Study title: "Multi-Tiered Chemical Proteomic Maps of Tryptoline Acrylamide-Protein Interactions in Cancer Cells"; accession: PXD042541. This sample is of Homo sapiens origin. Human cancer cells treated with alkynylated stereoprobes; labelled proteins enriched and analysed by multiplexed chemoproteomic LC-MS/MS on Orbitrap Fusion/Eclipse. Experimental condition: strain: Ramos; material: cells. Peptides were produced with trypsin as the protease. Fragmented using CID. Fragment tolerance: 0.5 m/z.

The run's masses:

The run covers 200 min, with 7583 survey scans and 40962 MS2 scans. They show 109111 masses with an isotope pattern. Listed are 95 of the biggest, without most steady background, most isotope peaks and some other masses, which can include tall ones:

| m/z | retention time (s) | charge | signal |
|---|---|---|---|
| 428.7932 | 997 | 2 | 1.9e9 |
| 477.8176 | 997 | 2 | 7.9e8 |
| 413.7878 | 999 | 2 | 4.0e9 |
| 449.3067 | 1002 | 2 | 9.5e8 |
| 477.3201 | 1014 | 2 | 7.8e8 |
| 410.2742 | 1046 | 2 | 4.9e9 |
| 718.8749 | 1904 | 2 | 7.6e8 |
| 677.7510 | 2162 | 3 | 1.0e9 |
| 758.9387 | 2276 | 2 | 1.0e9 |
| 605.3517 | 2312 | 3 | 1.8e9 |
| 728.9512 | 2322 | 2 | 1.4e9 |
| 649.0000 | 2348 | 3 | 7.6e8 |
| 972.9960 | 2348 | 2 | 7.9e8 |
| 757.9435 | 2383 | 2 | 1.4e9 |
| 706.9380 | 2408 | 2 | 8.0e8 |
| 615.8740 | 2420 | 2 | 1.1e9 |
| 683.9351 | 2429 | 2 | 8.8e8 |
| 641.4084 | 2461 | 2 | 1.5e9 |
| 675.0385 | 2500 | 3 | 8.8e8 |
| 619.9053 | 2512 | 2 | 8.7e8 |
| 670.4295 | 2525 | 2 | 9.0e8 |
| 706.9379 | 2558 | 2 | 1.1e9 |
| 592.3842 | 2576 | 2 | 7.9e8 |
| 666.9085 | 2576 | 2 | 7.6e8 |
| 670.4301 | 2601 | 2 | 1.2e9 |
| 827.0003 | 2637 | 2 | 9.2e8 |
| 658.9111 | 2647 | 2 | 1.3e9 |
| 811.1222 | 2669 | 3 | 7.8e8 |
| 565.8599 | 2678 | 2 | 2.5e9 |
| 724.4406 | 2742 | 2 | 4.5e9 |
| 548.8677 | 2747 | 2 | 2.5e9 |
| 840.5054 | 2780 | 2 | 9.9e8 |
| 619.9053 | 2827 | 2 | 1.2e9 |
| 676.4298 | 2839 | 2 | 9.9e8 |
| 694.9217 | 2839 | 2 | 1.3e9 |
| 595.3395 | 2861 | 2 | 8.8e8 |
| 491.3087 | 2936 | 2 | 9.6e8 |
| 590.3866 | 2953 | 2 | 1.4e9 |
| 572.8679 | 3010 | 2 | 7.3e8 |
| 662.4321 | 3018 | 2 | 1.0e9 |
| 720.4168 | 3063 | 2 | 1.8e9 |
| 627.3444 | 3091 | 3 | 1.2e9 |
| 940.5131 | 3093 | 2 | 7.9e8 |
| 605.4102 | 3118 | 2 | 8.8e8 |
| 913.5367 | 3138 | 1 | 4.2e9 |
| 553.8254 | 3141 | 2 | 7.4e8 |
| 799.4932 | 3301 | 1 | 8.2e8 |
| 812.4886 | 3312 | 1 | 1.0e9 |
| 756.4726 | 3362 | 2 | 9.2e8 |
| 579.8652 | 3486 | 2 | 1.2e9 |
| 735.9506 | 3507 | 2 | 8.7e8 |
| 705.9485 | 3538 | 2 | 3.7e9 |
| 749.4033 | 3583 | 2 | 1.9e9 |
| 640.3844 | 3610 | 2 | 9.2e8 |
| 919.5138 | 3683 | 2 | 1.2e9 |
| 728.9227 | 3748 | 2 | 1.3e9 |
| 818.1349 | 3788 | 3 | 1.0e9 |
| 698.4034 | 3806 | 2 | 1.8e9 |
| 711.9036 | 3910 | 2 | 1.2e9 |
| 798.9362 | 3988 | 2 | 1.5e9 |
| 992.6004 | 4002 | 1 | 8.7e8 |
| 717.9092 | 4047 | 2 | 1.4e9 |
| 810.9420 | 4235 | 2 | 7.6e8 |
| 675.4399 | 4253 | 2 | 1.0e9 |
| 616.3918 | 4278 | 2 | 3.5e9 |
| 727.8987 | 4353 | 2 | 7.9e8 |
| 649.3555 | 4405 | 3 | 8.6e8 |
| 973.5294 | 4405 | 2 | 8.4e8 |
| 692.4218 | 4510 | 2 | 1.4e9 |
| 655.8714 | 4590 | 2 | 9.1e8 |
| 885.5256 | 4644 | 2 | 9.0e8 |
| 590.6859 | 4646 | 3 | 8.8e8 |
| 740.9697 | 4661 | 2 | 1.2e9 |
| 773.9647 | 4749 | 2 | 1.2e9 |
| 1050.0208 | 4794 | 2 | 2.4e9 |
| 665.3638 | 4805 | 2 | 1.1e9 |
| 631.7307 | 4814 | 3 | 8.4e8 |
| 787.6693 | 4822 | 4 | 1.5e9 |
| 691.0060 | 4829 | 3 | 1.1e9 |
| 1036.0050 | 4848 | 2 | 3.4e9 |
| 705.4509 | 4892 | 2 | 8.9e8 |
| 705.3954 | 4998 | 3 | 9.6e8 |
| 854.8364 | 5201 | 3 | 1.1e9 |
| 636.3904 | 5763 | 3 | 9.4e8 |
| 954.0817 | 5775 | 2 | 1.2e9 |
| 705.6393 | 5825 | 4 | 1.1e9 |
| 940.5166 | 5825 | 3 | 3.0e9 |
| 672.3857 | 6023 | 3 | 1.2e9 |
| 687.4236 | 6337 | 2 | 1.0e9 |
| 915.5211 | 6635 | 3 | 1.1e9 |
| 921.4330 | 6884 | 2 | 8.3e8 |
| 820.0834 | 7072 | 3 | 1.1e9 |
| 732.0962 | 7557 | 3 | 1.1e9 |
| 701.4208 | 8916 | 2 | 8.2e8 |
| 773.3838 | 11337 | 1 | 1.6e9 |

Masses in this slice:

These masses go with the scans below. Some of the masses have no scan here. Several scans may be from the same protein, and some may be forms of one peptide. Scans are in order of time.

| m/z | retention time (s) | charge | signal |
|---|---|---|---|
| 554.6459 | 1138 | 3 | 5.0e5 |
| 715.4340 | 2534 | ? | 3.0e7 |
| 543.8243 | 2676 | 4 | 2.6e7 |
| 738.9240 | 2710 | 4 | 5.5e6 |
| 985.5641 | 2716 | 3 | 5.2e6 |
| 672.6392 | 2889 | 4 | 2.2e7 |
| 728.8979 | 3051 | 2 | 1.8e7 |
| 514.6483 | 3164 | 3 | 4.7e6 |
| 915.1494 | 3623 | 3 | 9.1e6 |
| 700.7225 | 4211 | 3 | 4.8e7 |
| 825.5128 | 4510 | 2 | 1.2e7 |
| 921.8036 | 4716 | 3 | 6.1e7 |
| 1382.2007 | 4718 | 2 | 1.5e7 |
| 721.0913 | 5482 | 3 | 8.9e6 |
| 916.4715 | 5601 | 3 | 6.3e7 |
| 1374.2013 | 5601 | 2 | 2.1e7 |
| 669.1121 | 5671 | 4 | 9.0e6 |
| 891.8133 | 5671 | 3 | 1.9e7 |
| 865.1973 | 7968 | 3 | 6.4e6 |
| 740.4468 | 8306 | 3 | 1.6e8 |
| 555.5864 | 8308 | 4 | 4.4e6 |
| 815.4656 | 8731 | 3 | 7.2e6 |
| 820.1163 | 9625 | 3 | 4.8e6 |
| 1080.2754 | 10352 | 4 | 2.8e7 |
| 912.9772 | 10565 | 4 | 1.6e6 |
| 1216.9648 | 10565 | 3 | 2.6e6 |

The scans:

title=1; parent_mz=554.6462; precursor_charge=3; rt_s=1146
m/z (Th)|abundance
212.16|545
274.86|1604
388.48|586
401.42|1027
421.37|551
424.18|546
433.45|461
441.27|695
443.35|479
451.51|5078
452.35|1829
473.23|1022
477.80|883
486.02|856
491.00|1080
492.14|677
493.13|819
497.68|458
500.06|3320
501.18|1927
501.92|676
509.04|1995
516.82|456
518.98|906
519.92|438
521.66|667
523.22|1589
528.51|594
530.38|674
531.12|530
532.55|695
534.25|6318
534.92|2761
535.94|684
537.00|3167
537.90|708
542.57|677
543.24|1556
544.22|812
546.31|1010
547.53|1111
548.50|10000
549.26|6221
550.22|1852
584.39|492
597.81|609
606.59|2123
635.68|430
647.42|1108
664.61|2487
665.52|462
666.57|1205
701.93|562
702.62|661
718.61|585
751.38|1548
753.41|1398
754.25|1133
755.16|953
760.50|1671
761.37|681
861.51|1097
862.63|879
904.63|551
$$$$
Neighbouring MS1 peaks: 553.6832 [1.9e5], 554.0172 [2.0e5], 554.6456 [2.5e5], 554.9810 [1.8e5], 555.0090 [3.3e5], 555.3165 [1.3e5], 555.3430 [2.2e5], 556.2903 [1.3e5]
Putative IDs:
1) (+304.21)-YYETHNVK(+304.21)	high
Protein: Nucleolar GTP-binding protein 2 (GNL2, Q13823)
Annotation: y1 +K(+304.21) (451.51), y3 +NV (664.61), y4(2+) +H (401.42), b3 +(+304.21)-YYE (760.50), b4 +T (861.51), b5(2+) +H (500.06), b7(2+) +NV (606.59), y1-H2O (433.45), y2-H2O (532.55), y3-NH3 (647.42), b5-H2O(2+) (491.00), y1 13C (452.35), y3 13C (665.52), b3 13C (761.37)

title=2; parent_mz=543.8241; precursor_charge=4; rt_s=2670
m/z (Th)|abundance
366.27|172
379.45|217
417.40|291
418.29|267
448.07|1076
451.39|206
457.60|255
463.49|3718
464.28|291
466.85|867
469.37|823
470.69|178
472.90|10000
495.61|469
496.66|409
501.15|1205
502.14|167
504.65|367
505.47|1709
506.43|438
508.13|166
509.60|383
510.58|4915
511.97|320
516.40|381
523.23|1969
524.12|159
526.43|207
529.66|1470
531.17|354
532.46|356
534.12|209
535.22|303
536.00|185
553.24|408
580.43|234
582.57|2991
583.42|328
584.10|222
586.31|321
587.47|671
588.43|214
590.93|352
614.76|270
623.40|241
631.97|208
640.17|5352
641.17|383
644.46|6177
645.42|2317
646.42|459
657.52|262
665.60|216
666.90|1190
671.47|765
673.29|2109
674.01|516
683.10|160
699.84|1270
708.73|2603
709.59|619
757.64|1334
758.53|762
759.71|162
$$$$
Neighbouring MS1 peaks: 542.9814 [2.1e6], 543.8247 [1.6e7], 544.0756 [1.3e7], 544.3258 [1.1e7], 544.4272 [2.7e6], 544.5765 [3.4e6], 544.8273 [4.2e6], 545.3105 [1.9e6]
Putative IDs:
1) (+304.21)-IK(+304.21)SPEDHIGAVLER	high
Protein: Nucleolar GTP-binding protein 2 (GNL2, Q13823)
Annotation: y3 +LER (417.40), y4 +V (516.40), y5 +A (587.47), y6 +G (644.46), y7 +I (757.64), y8(2+) +H (448.07), y9(2+) +D (505.47), b3(2+) +(+304.21)-IK(+304.21)S (469.37), b5(2+) +PE (582.57), b6(2+) +D (640.17), b7(2+) +H (708.73), b7(3+) (472.90), b8(3+) +I (510.58), b9(3+) +G (529.66), y5 13C (588.43), y6 13C (645.42), y7 13C (758.53)

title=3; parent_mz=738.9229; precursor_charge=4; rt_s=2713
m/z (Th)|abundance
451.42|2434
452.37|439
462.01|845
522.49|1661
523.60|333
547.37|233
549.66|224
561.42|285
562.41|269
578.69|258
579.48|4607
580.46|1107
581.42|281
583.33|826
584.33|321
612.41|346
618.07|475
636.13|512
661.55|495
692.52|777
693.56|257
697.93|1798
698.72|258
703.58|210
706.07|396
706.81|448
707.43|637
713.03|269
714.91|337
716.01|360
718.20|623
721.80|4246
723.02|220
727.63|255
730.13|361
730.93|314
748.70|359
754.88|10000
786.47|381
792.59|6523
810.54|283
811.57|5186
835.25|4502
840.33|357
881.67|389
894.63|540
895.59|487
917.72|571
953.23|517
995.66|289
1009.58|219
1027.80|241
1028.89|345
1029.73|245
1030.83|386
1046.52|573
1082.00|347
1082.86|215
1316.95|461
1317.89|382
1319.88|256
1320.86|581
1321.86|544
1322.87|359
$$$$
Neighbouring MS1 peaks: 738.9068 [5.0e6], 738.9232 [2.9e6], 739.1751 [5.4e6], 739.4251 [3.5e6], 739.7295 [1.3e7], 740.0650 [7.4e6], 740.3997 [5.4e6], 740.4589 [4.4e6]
Putative IDs:
1) (+304.21)-AGGK(+304.21)PSQSPSQEAAGEAVLGAK(+304.21)	high
Protein: Tyrosine-protein kinase ABL1 (ABL1, P00519)
Annotation: y1 +K(+304.21) (451.42), y2 +A (522.49), y3 +G (579.48), y4 +L (692.52), y11 (1319.88), b4(2+) (462.01), b13(2+) (917.72), b14(2+) +A (953.23), y3-H2O (561.42), y1 13C (452.37), y2 13C (523.60), y3 13C (580.46), y4 13C (693.56)

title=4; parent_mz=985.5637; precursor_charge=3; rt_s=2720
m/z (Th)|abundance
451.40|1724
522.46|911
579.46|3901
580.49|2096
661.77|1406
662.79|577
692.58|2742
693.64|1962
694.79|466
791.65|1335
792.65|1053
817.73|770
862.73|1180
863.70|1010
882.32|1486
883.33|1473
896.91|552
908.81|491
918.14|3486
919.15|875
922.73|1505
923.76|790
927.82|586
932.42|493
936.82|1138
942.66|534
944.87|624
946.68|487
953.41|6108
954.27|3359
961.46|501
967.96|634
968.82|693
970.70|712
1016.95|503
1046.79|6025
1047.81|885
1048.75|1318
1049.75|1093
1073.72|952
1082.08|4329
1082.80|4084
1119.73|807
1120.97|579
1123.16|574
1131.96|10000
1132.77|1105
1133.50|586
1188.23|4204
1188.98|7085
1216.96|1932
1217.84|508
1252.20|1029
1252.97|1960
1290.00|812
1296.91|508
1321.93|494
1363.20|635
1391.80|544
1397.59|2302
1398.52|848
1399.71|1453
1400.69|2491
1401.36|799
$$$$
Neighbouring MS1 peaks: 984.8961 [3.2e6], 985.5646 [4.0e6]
Putative IDs:
1) (+304.21)-AGGK(+304.21)PSQ(+0.98)SPSQEAAGEAVLGAK(+304.21) selected as M+1	low
2) (+304.21)-AGGK(+304.21)PSQSPSQ(+0.98)EAAGEAVLGAK(+304.21) selected as M+1	low
Protein: Tyrosine-protein kinase ABL1 (ABL1, P00519)
Annotation for the first candidate: y1 +K(+304.21) (451.40), y2 +A (522.46), y3 +G (579.46), y4 +L (692.58), y5 +V (791.65), y6 +A (862.73), y8 +GE (1048.75), y9 +A (1119.73), y17(2+) (967.96), y21(2+) (1290.00), b4 (922.73), b13(2+) (918.14), b14(2+) +A (953.41), b16(2+) +GE (1046.79), b17(2+) +A (1082.08), b18(2+) +V (1131.96), b19(2+) +L (1188.23), b20(2+) +G (1216.96), b21(2+) or y20-H2O(2+) (1252.20), b4 13C (923.76), y8 13C (1049.75)

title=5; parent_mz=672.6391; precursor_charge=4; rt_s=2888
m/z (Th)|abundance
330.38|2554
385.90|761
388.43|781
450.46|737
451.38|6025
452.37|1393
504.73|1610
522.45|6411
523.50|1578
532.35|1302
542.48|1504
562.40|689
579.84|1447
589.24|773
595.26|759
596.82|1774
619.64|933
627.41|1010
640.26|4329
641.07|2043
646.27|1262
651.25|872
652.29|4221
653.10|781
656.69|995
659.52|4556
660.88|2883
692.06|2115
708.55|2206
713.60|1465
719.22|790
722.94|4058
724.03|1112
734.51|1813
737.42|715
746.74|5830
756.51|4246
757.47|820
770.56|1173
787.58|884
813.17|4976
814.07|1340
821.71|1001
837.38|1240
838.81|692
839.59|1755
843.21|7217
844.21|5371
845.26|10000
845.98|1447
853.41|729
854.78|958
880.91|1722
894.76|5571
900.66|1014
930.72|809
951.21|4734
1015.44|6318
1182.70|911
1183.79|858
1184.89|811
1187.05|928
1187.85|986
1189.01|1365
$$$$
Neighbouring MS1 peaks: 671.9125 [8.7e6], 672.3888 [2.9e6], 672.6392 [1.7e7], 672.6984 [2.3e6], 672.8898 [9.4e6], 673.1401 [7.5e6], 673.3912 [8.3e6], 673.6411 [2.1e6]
Putative IDs:
1) (+304.21)-NLSDSEK(+304.21)ELYIQHAK(+304.21)	high
Protein: Transcription factor A, mitochondrial (TFAM, Q00059)
Annotation: y1 +K(+304.21) (451.38), y2 +A (522.45), y3 +H (659.52), y3(2+) (330.38), y4 +Q (787.58), y5 +I (900.66), y7(2+) +LY (589.24), y11(3+) (652.29), b2 +(+304.21)-NL (532.35), b3 +S (619.64), b4 +D (734.51), b7(2+) +SEK(+304.21) (692.06), b8(2+) +E (756.51), b9(2+) +L (813.17), b10(2+) +Y (894.76), b11(2+) +I (951.21), b12(2+) +Q (1015.44), b13(3+) +H (722.94), b14(3+) +A (746.74), y4-NH3 (770.56), y1 13C (452.37), y2 13C (523.50)

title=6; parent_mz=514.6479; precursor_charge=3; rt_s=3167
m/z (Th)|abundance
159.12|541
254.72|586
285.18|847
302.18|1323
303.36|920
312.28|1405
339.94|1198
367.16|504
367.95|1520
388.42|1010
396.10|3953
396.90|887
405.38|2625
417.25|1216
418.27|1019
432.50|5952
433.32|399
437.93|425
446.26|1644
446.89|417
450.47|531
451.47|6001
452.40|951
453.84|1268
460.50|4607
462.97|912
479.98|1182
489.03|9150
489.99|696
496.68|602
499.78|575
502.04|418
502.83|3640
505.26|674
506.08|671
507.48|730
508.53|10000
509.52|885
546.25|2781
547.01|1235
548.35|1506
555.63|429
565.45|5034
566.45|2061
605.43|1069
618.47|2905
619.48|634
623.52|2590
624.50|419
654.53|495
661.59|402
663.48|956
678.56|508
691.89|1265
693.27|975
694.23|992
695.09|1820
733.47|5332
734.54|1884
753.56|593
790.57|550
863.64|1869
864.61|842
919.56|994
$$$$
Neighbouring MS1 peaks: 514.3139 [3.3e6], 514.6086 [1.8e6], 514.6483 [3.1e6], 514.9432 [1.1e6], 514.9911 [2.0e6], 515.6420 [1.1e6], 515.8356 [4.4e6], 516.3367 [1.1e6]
Putative IDs:
1) (+304.21)-M(+15.99)ALDINIK(+304.21)	low
2) (+304.21)-SSLAAELNK(+304.21) selected as M+1	very low
The evidence is split between these peptides.
Protein: Intermembrane lipid transfer protein VPS13A (VPS13A, Q96RL7), if the peptide is right
Annotation for the first candidate: y1 +K(+304.21) (451.47), y3 +NI (678.56), y3(2+) (339.94), y4(2+) +I (396.10), y5(2+) +D (453.84), b5(2+) (432.50), b2-H2O (505.26), b4-H2O(2+) (367.16), p-H2O(3+) (508.53), y1 13C (452.40)

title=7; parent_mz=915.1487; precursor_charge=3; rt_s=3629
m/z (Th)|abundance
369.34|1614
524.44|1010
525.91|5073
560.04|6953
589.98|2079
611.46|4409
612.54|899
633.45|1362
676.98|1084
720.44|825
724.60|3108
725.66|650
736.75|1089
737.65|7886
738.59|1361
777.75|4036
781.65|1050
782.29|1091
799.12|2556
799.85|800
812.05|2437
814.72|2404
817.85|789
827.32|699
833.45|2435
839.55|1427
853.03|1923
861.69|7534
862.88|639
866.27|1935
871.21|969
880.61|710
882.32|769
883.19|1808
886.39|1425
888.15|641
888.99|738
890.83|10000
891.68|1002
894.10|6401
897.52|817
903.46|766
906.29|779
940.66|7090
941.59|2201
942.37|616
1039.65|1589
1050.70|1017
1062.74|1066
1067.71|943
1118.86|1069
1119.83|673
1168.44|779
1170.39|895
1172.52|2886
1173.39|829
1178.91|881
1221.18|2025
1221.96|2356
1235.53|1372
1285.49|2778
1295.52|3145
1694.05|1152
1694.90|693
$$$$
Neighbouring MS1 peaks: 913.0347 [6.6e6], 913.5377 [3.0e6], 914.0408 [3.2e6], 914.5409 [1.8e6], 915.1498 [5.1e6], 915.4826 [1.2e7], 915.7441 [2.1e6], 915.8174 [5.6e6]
Putative IDs:
1) (+304.21)-K(+304.21)PTDGASSSNC(+47.98)VTDISHLVR	fairly high
Protein: Nuclear autoantigenic sperm protein (NASP, P49321)
Annotation: y4 (524.44), y5 +S (611.46), y6 +I (724.60), y7 +D (839.55), y8 +T (940.66), y9 +V (1039.65), y16 (1694.05), b1 +(+304.21)-K(+304.21) (737.65), b4 +PTD (1050.70), b4(2+) (525.91), b6 +GA (1178.91), b6(2+) (589.98), b7(2+) +S (633.45), b8(2+) +S (676.98), b9(2+) +S (720.44), b10(2+) +N (777.75), b11(2+) +C(+47.98) (853.03), b18(2+) (1235.53), b19(2+) +V (1285.49), b2-NH3 (817.85), b17-H2O(2+) (1170.39), y3-H2O or b1(2+) (369.34), y5 13C (612.54), y6 13C (725.66), b1 13C (738.59), y8 13C (941.59), y16 13C (1694.90)

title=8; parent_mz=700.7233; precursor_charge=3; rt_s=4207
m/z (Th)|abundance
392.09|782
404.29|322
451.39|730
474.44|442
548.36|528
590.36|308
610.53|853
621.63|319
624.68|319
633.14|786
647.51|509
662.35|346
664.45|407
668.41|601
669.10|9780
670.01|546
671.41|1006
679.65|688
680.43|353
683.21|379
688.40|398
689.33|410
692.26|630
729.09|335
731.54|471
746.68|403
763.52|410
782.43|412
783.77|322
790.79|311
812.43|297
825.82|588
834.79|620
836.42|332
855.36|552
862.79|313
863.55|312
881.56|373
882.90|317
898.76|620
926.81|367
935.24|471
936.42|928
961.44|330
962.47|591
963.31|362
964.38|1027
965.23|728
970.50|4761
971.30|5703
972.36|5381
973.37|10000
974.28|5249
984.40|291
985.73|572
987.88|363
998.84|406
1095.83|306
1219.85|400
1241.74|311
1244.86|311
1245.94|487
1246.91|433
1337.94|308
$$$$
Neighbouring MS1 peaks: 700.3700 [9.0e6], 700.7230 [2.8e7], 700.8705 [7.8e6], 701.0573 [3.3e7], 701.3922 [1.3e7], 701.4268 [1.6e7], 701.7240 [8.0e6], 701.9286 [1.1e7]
Putative IDs:
1) (+304.21)-SWEEQMIEVGRK(+304.21)	fairly high
Protein: Transcription factor A, mitochondrial (TFAM, Q00059)
Annotation: y1 +K(+304.21) (451.39), y3 +GR (664.45), y4 +V (763.52), b1 +(+304.21)-S (392.09), b4 +WEE (836.42), b5 +Q (964.38), b8(2+) +MIE (669.10), y2-NH3 (590.36), a5 (936.42), b5 13C (965.23)

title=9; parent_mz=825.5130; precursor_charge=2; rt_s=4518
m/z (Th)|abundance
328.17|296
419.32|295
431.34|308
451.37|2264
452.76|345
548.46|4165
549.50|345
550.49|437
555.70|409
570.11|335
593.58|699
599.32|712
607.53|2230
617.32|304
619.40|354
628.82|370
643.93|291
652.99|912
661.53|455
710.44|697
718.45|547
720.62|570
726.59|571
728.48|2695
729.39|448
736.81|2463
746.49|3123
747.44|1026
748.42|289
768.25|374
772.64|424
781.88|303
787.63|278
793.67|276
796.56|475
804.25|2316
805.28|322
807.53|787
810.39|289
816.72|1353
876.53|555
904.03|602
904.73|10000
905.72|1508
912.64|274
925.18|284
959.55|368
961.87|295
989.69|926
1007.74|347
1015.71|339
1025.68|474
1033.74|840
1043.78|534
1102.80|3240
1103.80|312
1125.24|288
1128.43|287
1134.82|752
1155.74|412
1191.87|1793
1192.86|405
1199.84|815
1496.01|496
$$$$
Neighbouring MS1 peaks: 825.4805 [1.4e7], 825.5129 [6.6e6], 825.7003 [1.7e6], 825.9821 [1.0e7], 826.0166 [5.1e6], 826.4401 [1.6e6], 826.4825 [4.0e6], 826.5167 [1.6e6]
Putative IDs:
1) (+304.21)-NLSEQLLPK(+304.21)	high
Protein: Nck-associated protein 1-like (NCKAP1L, P55160)
Annotation: y1 +K(+304.21) (451.37), y2 +P (548.46), y3 +L (661.53), b1 +(+304.21)-N (419.32), b3 +LS (619.40), b5 +EQ (876.53), b6 +L (989.69), b7 +L (1102.80), b8 +P (1199.84), y8-H2O(2+) (607.53), a4 (720.62), p-H2O(2+) (816.72), y2 13C (549.50), b7 13C (1103.80)

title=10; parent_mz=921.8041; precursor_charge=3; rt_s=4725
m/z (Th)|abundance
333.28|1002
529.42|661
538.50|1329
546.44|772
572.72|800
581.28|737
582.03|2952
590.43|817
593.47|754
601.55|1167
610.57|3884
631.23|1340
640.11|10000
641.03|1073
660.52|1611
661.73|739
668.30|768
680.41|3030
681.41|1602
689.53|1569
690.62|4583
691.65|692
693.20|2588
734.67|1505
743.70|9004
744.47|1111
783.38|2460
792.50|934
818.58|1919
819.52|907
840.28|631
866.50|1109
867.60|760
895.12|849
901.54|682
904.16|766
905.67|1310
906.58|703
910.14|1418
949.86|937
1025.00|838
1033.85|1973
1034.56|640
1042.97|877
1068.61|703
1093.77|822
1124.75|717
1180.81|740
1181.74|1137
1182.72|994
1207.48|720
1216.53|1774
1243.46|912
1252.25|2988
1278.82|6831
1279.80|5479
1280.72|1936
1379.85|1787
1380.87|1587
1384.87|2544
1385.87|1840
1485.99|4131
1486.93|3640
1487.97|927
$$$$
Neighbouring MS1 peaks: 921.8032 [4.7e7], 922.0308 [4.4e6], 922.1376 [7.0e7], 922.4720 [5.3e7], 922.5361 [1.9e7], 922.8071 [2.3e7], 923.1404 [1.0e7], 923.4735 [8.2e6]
Putative IDs:
1) (+304.21)-ATLVESSTSGFTPGGGGSSVSM(+15.99)IASR	high
Protein: Nuclear autoantigenic sperm protein (NASP, P49321)
Annotation: y3 +ASR (333.28), y5 +M(+15.99)I (593.47), y6 +S (680.41), y8 +SV (866.50), y12 (1124.75), y13 +G (1181.74), y14 +P (1278.82), y14(2+) (640.11), y15 +T (1379.85), y15(2+) (690.62), b3 +(+304.21)-ATL (590.43), b4 +V (689.53), b5 +E (818.58), b6 +S (905.67), b8 +ST (1093.77), b9 +S (1180.81), b11 +GF (1384.87), b11(2+) (693.20), b12 +T (1485.99), b12(2+) (743.70), b18(2+) (949.86), b20(2+) +SV (1042.97), b23(2+) +SM(+15.99)I (1216.53), b15-H2O(2+) (840.28), b20-H2O(2+) (1033.85), b23-H2O(2+) (1207.48), y6 13C (681.41), b5 13C (819.52), y8 13C (867.60), b6 13C (906.58), y13 13C (1182.72), y14 13C (1279.80), y15 13C (1380.87), b11 13C (1385.87), b12 13C (1486.93)

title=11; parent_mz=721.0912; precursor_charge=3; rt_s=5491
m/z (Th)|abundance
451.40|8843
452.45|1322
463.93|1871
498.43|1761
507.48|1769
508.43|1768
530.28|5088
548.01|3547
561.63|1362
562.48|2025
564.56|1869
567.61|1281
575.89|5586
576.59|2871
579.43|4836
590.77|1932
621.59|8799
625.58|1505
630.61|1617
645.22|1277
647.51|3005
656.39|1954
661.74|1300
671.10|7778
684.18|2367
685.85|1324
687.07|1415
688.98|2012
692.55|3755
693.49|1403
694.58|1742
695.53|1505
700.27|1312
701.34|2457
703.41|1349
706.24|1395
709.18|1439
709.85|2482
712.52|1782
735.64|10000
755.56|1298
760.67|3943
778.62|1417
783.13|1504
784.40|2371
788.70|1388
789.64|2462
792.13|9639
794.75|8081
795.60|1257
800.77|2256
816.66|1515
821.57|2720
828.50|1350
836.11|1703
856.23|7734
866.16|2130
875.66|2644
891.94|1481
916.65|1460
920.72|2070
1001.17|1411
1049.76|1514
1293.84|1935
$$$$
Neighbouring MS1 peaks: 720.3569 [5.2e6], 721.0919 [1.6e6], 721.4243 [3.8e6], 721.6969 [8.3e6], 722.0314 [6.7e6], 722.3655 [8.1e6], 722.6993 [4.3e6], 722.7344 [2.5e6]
Putative IDs:
1) (+304.21)-VSNALHSVEVELQK(+304.21)	high
Protein: Diacylglycerol kinase eta (DGKH, Q86XP1)
Annotation: y1 +K(+304.21) (451.40), y2 +Q (579.43), y3 +L (692.55), y4 +E (821.57), y5 +V (920.72), y6 +E (1049.76), y9(2+) +HSV (687.07), y12(2+) +NAL (836.11), b5 (789.64), b6(2+) +H (463.93), b7(2+) +S (507.48), b9(2+) +VE (621.59), b10(2+) +V (671.10), b11(2+) +E (735.64), b12(2+) +L (792.13), b13(2+) +Q (856.23), b7-H2O(2+) (498.43), b8-H2O(2+) (548.01), b12-H2O(2+) (783.13), y1 13C (452.45), y3 13C (693.49)

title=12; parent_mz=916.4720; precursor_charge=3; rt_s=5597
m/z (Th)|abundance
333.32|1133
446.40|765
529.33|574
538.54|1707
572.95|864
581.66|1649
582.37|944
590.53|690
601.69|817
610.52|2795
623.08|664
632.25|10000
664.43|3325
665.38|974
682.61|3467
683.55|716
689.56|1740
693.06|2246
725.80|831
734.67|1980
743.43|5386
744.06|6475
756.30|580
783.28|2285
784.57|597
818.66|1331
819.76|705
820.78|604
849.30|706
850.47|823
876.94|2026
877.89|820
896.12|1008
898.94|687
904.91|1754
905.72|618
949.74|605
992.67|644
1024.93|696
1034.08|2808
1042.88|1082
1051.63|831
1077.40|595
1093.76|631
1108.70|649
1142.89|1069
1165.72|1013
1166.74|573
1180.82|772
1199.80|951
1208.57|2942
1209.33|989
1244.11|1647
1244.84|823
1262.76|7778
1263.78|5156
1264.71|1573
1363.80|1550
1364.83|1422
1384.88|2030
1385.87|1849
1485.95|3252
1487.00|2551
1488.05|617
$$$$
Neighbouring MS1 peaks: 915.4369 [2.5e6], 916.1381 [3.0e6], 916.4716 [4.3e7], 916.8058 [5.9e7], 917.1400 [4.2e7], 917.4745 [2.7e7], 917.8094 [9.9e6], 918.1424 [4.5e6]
Against scan 10, this peptide measures about 16.00 Da lighter. The peaks in common include that scan's b9, b11, b11(2+), b12, b12(2+), b18(2+), b20(2+) and y3. Moved by the same mass, divided by the ion's charge: scan 10's b23(2+) to 1208.57, y6 to 664.43, y8 to 850.47, y12 to 1108.70, y13 to 1165.72.
Putative IDs:
1) (+304.21)-ATLVESSTSGFTPGGGGSSVSMIASR	high
Protein: Nuclear autoantigenic sperm protein (NASP, P49321)
Annotation: y3 +ASR (333.32), y4 +I (446.40), y6 +SM (664.43), y8 +SV (850.47), y11 +GGS (1051.63), y12 +G (1108.70), y13 +G (1165.72), y14 +P (1262.76), y14(2+) (632.25), y15 +T (1363.80), y15(2+) (682.61), y16(2+) +F (756.30), y17(2+) +G (784.57), b3 +(+304.21)-ATL (590.53), b4 +V (689.56), b5 +E (818.66), b7 +SS (992.67), b8 +T (1093.76), b9 +S (1180.82), b11 +GF (1384.88), b11(2+) (693.06), b12 +T (1485.95), b12(2+) (743.43), b15(2+) +PGG (849.30), b18(2+) +GGS (949.74), b20(2+) +SV (1042.88), b23(2+) +SMI (1208.57), b24(2+) +A (1244.11), y14-H2O(2+) (623.08), b13-H2O(2+) (783.28), b21-H2O(2+) (1077.40), b22-H2O(2+) (1142.89), y6 13C (665.38), b5 13C (819.76), y13 13C (1166.74), y14 13C (1263.78), y15 13C (1364.83), b11 13C (1385.87), b12 13C (1487.00)

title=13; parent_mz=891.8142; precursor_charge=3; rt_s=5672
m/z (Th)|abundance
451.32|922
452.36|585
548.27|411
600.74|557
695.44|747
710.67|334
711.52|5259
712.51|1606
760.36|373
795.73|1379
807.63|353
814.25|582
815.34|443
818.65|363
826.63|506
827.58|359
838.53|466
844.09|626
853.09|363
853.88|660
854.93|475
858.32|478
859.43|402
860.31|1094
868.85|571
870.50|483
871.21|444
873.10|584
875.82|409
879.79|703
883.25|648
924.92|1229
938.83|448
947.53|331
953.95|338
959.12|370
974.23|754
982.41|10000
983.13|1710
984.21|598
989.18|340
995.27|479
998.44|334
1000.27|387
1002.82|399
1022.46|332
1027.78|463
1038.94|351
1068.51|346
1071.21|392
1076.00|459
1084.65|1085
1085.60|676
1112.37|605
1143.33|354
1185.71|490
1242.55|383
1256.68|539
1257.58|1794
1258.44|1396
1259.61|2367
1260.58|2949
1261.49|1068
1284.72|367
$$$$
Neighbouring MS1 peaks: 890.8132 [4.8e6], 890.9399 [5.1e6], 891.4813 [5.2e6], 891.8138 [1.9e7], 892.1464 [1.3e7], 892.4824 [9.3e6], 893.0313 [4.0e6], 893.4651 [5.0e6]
Putative IDs:
1) (+304.21)-FQEEMDTVMK(+304.21)DPYK(+304.21)	high
Protein: Nucleolar GTP-binding protein 2 (GNL2, Q13823)
Annotation: y1 +K(+304.21) (451.32), y3 +PY (711.52), y4 +D (826.63), y8(2+) (795.73), y9(2+) +D (853.09), y11(2+) +EM (983.13), b4 (838.53), b6 +MD (1084.65), b7 +T (1185.71), b8 +V (1284.72), b10(2+) +MK(+304.21) (924.92), b11(2+) +D (982.41), y3 13C (712.51), b6 13C (1085.60)

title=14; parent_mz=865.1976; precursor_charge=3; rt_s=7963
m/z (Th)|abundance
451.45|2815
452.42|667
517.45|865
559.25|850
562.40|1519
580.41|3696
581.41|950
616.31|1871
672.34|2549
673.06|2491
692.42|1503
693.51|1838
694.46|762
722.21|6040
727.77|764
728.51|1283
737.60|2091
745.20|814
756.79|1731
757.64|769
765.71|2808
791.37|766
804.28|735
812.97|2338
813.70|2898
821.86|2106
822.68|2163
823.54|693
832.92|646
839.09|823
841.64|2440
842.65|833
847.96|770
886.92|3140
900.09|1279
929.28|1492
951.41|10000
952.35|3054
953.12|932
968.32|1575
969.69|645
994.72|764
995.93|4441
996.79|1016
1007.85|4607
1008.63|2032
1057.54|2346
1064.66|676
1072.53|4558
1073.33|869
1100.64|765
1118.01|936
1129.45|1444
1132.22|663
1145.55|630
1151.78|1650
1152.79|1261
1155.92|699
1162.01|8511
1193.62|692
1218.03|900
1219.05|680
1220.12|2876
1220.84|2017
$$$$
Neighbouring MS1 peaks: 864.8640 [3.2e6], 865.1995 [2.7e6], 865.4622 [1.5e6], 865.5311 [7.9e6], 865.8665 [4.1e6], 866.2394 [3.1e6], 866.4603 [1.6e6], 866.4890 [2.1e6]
Putative IDs:
1) (+304.21)-K(+304.21)PPGELLVSLEELEK(+304.21)	high
Protein: Intermembrane lipid transfer protein VPS13A (VPS13A, Q96RL7)
Annotation: y1 +K(+304.21) (451.45), y2 +E (580.41), y3 +L (693.51), y6 +LEE (1064.66), y7 +S (1151.78), y14(2+) (929.28), b1 +(+304.21)-K(+304.21) (737.60), b8(2+) (722.21), b9(2+) +S (765.71), b11(2+) +LE (886.92), b12(2+) +E (951.41), b13(2+) +L (1007.85), b14(2+) +E (1072.53), y2-H2O (562.40), b5-NH3 (1100.64), b9-H2O(2+) (756.79), y1 13C (452.42), y2 13C (581.41), y3 13C (694.46), y7 13C (1152.79)

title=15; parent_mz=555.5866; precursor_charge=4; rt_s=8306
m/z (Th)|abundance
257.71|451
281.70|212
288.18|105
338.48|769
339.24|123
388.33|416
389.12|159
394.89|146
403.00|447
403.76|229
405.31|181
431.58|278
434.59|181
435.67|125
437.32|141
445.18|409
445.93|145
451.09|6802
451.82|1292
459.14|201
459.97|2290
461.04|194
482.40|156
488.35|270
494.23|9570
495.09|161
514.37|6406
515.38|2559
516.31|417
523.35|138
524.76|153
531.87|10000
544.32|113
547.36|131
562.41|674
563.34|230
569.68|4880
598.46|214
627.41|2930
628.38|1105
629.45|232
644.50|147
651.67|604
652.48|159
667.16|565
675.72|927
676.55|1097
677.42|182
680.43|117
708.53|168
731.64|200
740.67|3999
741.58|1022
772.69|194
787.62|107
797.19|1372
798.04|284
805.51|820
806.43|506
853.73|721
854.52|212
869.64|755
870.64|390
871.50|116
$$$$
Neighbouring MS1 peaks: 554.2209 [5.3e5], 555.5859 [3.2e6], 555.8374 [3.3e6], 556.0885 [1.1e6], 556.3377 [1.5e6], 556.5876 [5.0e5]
Putative IDs:
1) (+304.21)-EIEELK(+304.21)ELLPEIR	high
Protein: Nuclear autoantigenic sperm protein (NASP, P49321)
Annotation: y4 (514.37), y4(2+) (257.71), y5 +L (627.41), y7 +EL (869.64), y8(2+) +K(+304.21) (651.67), b3 +(+304.21)-EIE (676.55), b4 +E (805.51), b5(2+) +L (459.97), b8(2+) +K(+304.21)EL (797.19), b9(2+) +L (853.73), b7(2+) or y6 (740.67), y4 13C (515.38), y5 13C (628.38), b3 13C (677.42), b4 13C (806.43), y7 13C (870.64)

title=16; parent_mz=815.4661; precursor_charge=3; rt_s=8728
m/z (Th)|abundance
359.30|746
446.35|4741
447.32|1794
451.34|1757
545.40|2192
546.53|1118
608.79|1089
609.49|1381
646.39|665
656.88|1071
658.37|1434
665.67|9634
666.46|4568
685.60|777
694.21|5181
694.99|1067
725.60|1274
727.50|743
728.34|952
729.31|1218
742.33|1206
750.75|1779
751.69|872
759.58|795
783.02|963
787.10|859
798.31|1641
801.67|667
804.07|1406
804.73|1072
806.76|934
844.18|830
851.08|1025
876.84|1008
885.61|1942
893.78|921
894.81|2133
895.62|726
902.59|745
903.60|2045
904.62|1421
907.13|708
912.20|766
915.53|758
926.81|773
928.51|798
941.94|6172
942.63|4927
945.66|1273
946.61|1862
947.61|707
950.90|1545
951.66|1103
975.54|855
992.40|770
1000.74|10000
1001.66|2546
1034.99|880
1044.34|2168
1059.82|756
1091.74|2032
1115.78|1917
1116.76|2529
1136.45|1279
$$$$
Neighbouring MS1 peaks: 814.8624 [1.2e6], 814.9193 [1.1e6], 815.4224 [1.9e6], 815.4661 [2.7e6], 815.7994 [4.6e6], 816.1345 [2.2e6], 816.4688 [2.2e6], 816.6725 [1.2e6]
Putative IDs:
1) (+304.21)-VLEEQAQNLGLEGTLVSLAR	fairly high
Protein: Protein mono-ADP-ribosyltransferase PARP10 (PARP10, Q53GL7)
Annotation: y3 +LAR (359.30), y4 +S (446.35), y5 +V (545.40), y6 +L (658.37), y7 +T (759.58), y9 +EG (945.66), y11 +GL (1115.78), b3 +(+304.21)-VLE (646.39), b5 +EQ (903.60), b9(2+) (665.67), b10(2+) +G (694.21), b11(2+) +L (750.75), b15(2+) (950.90), y9-NH3 (928.51), b5-H2O (885.61), a6 (946.61), y4 13C (447.32), b5 13C (904.62)

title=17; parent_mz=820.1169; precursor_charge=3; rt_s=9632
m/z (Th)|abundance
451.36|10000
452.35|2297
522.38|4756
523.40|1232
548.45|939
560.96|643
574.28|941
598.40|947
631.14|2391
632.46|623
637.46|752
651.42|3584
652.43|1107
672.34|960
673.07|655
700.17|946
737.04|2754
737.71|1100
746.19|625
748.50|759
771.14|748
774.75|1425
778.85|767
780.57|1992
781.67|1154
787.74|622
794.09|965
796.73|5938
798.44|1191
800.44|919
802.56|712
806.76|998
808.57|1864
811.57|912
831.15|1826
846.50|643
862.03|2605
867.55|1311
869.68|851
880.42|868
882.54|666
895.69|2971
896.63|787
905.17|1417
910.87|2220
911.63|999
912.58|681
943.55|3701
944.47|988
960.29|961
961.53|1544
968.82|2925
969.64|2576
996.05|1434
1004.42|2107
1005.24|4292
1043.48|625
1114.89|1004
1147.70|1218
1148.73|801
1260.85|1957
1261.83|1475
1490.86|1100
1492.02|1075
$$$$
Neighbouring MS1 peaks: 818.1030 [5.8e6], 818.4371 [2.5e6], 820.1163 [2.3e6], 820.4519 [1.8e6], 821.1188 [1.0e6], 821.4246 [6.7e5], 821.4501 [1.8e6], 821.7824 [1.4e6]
Putative IDs:
1) (+304.21)-VDLTLDWLTETSEEAK(+304.21)	high
Protein: Nuclear autoantigenic sperm protein (NASP, P49321)
Annotation: y1 +K(+304.21) (451.36), y2 +A (522.38), y3 +E (651.42), y4 +E (780.57), y5 +S (867.55), b3 +(+304.21)-VDL (632.46), b5 +TL (846.50), b7 +DW (1147.70), b8 +L (1260.85), b8(2+) (631.14), b10 +TE (1490.86), b10(2+) (746.19), b11(2+) +T (796.73), b15(2+) (1004.42), b6-H2O (943.55), b10-H2O(2+) (737.04), b12-H2O(2+) (831.15), b13-H2O(2+) (895.69), b6 or y14-H2O(2+) (961.53), y1 13C (452.35), y2 13C (523.40), y3 13C (652.43), y4 13C (781.67), b6-H2O 13C (944.47), b7 13C (1148.73), b8 13C (1261.83), b10 13C (1492.02)

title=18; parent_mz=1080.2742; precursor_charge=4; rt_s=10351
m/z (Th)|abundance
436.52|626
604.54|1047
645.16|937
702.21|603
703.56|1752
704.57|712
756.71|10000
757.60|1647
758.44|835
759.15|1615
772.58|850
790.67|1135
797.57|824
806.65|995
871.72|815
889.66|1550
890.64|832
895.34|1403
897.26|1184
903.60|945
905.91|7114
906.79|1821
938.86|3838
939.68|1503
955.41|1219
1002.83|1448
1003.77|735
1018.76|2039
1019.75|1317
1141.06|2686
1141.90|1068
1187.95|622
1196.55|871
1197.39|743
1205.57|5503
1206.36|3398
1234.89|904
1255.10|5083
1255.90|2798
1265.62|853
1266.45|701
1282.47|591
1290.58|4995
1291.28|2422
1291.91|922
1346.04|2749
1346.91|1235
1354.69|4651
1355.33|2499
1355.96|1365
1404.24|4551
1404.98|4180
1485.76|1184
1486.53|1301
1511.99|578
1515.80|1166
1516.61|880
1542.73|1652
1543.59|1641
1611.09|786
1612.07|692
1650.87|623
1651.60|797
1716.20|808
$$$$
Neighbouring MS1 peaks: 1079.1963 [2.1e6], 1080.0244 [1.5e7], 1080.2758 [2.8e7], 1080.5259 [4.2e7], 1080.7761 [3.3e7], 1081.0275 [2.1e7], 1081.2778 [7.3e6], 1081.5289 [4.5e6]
Putative IDs:
1) (+304.21)-LGEVSVESENYVQAVEEFQSC(+57.02)LN(+0.98)LQEQYLEAHDR	very low
2) (+304.21)-LGEVSVESENYVQAVEEFQSC(+57.02)LNLQEQ(+0.98)YLEAHDR	very low
3) (+304.21)-LGEVSVESENYVQAVEEFQSC(+57.02)LNLQ(+0.98)EQYLEAHDR	very low
4) (+304.21)-LGEVSVESENYVQAVEEFQ(+0.98)SC(+57.02)LNLQEQYLEAHDR	very low
Same sequence; the site is what is uncertain.
Protein: Nuclear autoantigenic sperm protein (NASP, P49321)
Annotation for the first candidate: y7 (903.60), y10(2+) +QEQ (645.16), y12(2+) +N(+0.98)L (759.15), y15(2+) +SC(+57.02)L (938.86), y18(2+) +EFQ (1141.06), y19(2+) +E (1205.57), y20(2+) +V (1255.10), y21(2+) +A (1290.58), y22(2+) +Q (1354.69), y23(2+) +V (1404.24), y24(2+) +Y (1485.76), y25(2+) +N (1542.73), y27(2+) +SE (1650.87), b3 +(+304.21)-LGE (604.54), b4 +V (703.56), b5 +S (790.67), b6 +V (889.66), b7 +E (1018.76), b9 +SE (1234.89), b11 +NY (1511.99), b11(2+) (756.71), b12 +V (1611.09), b20(2+) (1265.62), b24(2+) (1515.80), b5-H2O (772.58), b6-H2O (871.72), b4 13C (704.57), b6 13C (890.64), b7 13C (1019.75), b12 13C (1612.07)

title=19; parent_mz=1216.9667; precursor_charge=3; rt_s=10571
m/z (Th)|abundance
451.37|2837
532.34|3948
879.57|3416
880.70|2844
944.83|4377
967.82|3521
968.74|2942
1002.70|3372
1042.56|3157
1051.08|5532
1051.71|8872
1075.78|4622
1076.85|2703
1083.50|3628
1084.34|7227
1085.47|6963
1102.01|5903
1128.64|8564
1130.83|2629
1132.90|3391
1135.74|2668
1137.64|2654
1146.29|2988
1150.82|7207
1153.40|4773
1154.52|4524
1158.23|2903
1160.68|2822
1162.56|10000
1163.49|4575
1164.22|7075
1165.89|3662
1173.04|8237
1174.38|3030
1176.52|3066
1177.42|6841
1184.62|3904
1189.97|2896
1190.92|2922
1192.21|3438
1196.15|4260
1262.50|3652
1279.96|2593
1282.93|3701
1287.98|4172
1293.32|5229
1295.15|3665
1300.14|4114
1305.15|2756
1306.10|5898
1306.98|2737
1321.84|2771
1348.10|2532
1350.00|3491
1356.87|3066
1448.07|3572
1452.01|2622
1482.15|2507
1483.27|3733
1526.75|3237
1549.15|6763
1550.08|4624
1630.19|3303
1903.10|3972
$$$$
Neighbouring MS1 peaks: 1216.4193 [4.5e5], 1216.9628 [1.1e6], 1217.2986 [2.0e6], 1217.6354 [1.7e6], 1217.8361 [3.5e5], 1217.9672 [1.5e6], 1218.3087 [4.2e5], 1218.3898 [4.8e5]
Putative IDs:
1) (+304.21)-MLLANIDPFGATPFIDPDLDSVDGYSEK(+304.21)	fairly high
Protein: Diacylglycerol kinase eta (DGKH, Q86XP1)
Annotation: y1 +K(+304.21) (451.37), y6 (1002.70), y19(2+) (1165.89), y21(2+) +PF (1287.98), b7 (1075.78), b8 +P (1173.04), b11 +FGA (1448.07), b12 +T (1549.15), b15-H2O(2+) (944.83), b26-H2O(2+) (1526.75), y17(2+) or y7 (1102.01), b7 13C (1076.85), b12 13C (1550.08)

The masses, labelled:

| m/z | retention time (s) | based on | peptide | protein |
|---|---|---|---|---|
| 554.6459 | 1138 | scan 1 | (+304.21)-YYETHNVK(+304.21) | GNL2 |
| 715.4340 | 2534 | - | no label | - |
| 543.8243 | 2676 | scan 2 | (+304.21)-IK(+304.21)SPEDHIGAVLER | GNL2 |
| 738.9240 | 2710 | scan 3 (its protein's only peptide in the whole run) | (+304.21)-AGGK(+304.21)PSQSPSQEAAGEAVLGAK(+304.21) | ABL1 (rests on one peptide) |
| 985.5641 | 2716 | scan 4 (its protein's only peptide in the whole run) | (+304.21)-AGGK(+304.21)PSQ(+0.98)SPSQEAAGEAVLGAK(+304.21) selected as M+1 (uncertain) | ABL1 (rests on one peptide) |
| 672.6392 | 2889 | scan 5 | (+304.21)-NLSDSEK(+304.21)ELYIQHAK(+304.21) | TFAM |
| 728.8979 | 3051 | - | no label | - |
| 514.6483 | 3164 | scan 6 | (+304.21)-M(+15.99)ALDINIK(+304.21) (uncertain) | VPS13A, if the peptide is right |
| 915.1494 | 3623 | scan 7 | (+304.21)-K(+304.21)PTDGASSSNC(+47.98)VTDISHLVR | NASP |
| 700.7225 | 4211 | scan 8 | (+304.21)-SWEEQMIEVGRK(+304.21) | TFAM |
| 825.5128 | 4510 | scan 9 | (+304.21)-NLSEQLLPK(+304.21) | NCKAP1L |
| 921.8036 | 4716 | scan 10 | (+304.21)-ATLVESSTSGFTPGGGGSSVSM(+15.99)IASR | NASP |
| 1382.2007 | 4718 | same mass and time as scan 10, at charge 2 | (+304.21)-ATLVESSTSGFTPGGGGSSVSM(+15.99)IASR | NASP |
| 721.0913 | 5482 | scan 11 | (+304.21)-VSNALHSVEVELQK(+304.21) | DGKH |
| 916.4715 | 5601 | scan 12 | (+304.21)-ATLVESSTSGFTPGGGGSSVSMIASR | NASP |
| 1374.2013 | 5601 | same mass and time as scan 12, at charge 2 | (+304.21)-ATLVESSTSGFTPGGGGSSVSMIASR | NASP |
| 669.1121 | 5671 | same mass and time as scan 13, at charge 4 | (+304.21)-FQEEMDTVMK(+304.21)DPYK(+304.21) | GNL2 |
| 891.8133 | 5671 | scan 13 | (+304.21)-FQEEMDTVMK(+304.21)DPYK(+304.21) | GNL2 |
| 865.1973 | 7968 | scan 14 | (+304.21)-K(+304.21)PPGELLVSLEELEK(+304.21) | VPS13A |
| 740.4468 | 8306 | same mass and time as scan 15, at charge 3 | (+304.21)-EIEELK(+304.21)ELLPEIR | NASP |
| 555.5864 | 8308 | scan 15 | (+304.21)-EIEELK(+304.21)ELLPEIR | NASP |
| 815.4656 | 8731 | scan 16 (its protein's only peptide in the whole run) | (+304.21)-VLEEQAQNLGLEGTLVSLAR | PARP10 (rests on one peptide) |
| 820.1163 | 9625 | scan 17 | (+304.21)-VDLTLDWLTETSEEAK(+304.21) | NASP |
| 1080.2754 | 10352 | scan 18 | (+304.21)-LGEVSVESENYVQAVEEFQSC(+57.02)LN(+0.98)LQEQYLEAHDR (site uncertain) | NASP |
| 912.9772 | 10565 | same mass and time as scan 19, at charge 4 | (+304.21)-MLLANIDPFGATPFIDPDLDSVDGYSEK(+304.21) | DGKH |
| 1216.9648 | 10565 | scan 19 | (+304.21)-MLLANIDPFGATPFIDPDLDSVDGYSEK(+304.21) | DGKH |

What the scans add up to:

- Scans 1, 2 and 13: 3 peptides of Nucleolar GTP-binding protein 2 (GNL2, Q13823). These scans cover residues 95-108, 387-400 and 698-705 of its 731 residues.
- Scans 5 and 8: 2 peptides of Transcription factor A, mitochondrial (TFAM, Q00059). These scans cover residues 191-205 and 217-228 of its 246 residues.
- Scans 7, 10, 12, 15, 17 and 18: 5 peptides of Nuclear autoantigenic sperm protein (NASP, P49321). These scans cover residues 199-214, 548-581, 638-650 and 672-717 of its 788 residues.
- Scans 11 and 19: 2 peptides of Diacylglycerol kinase eta (DGKH, Q86XP1). These scans cover residues 741-768 and 1081-1094 of its 1220 residues.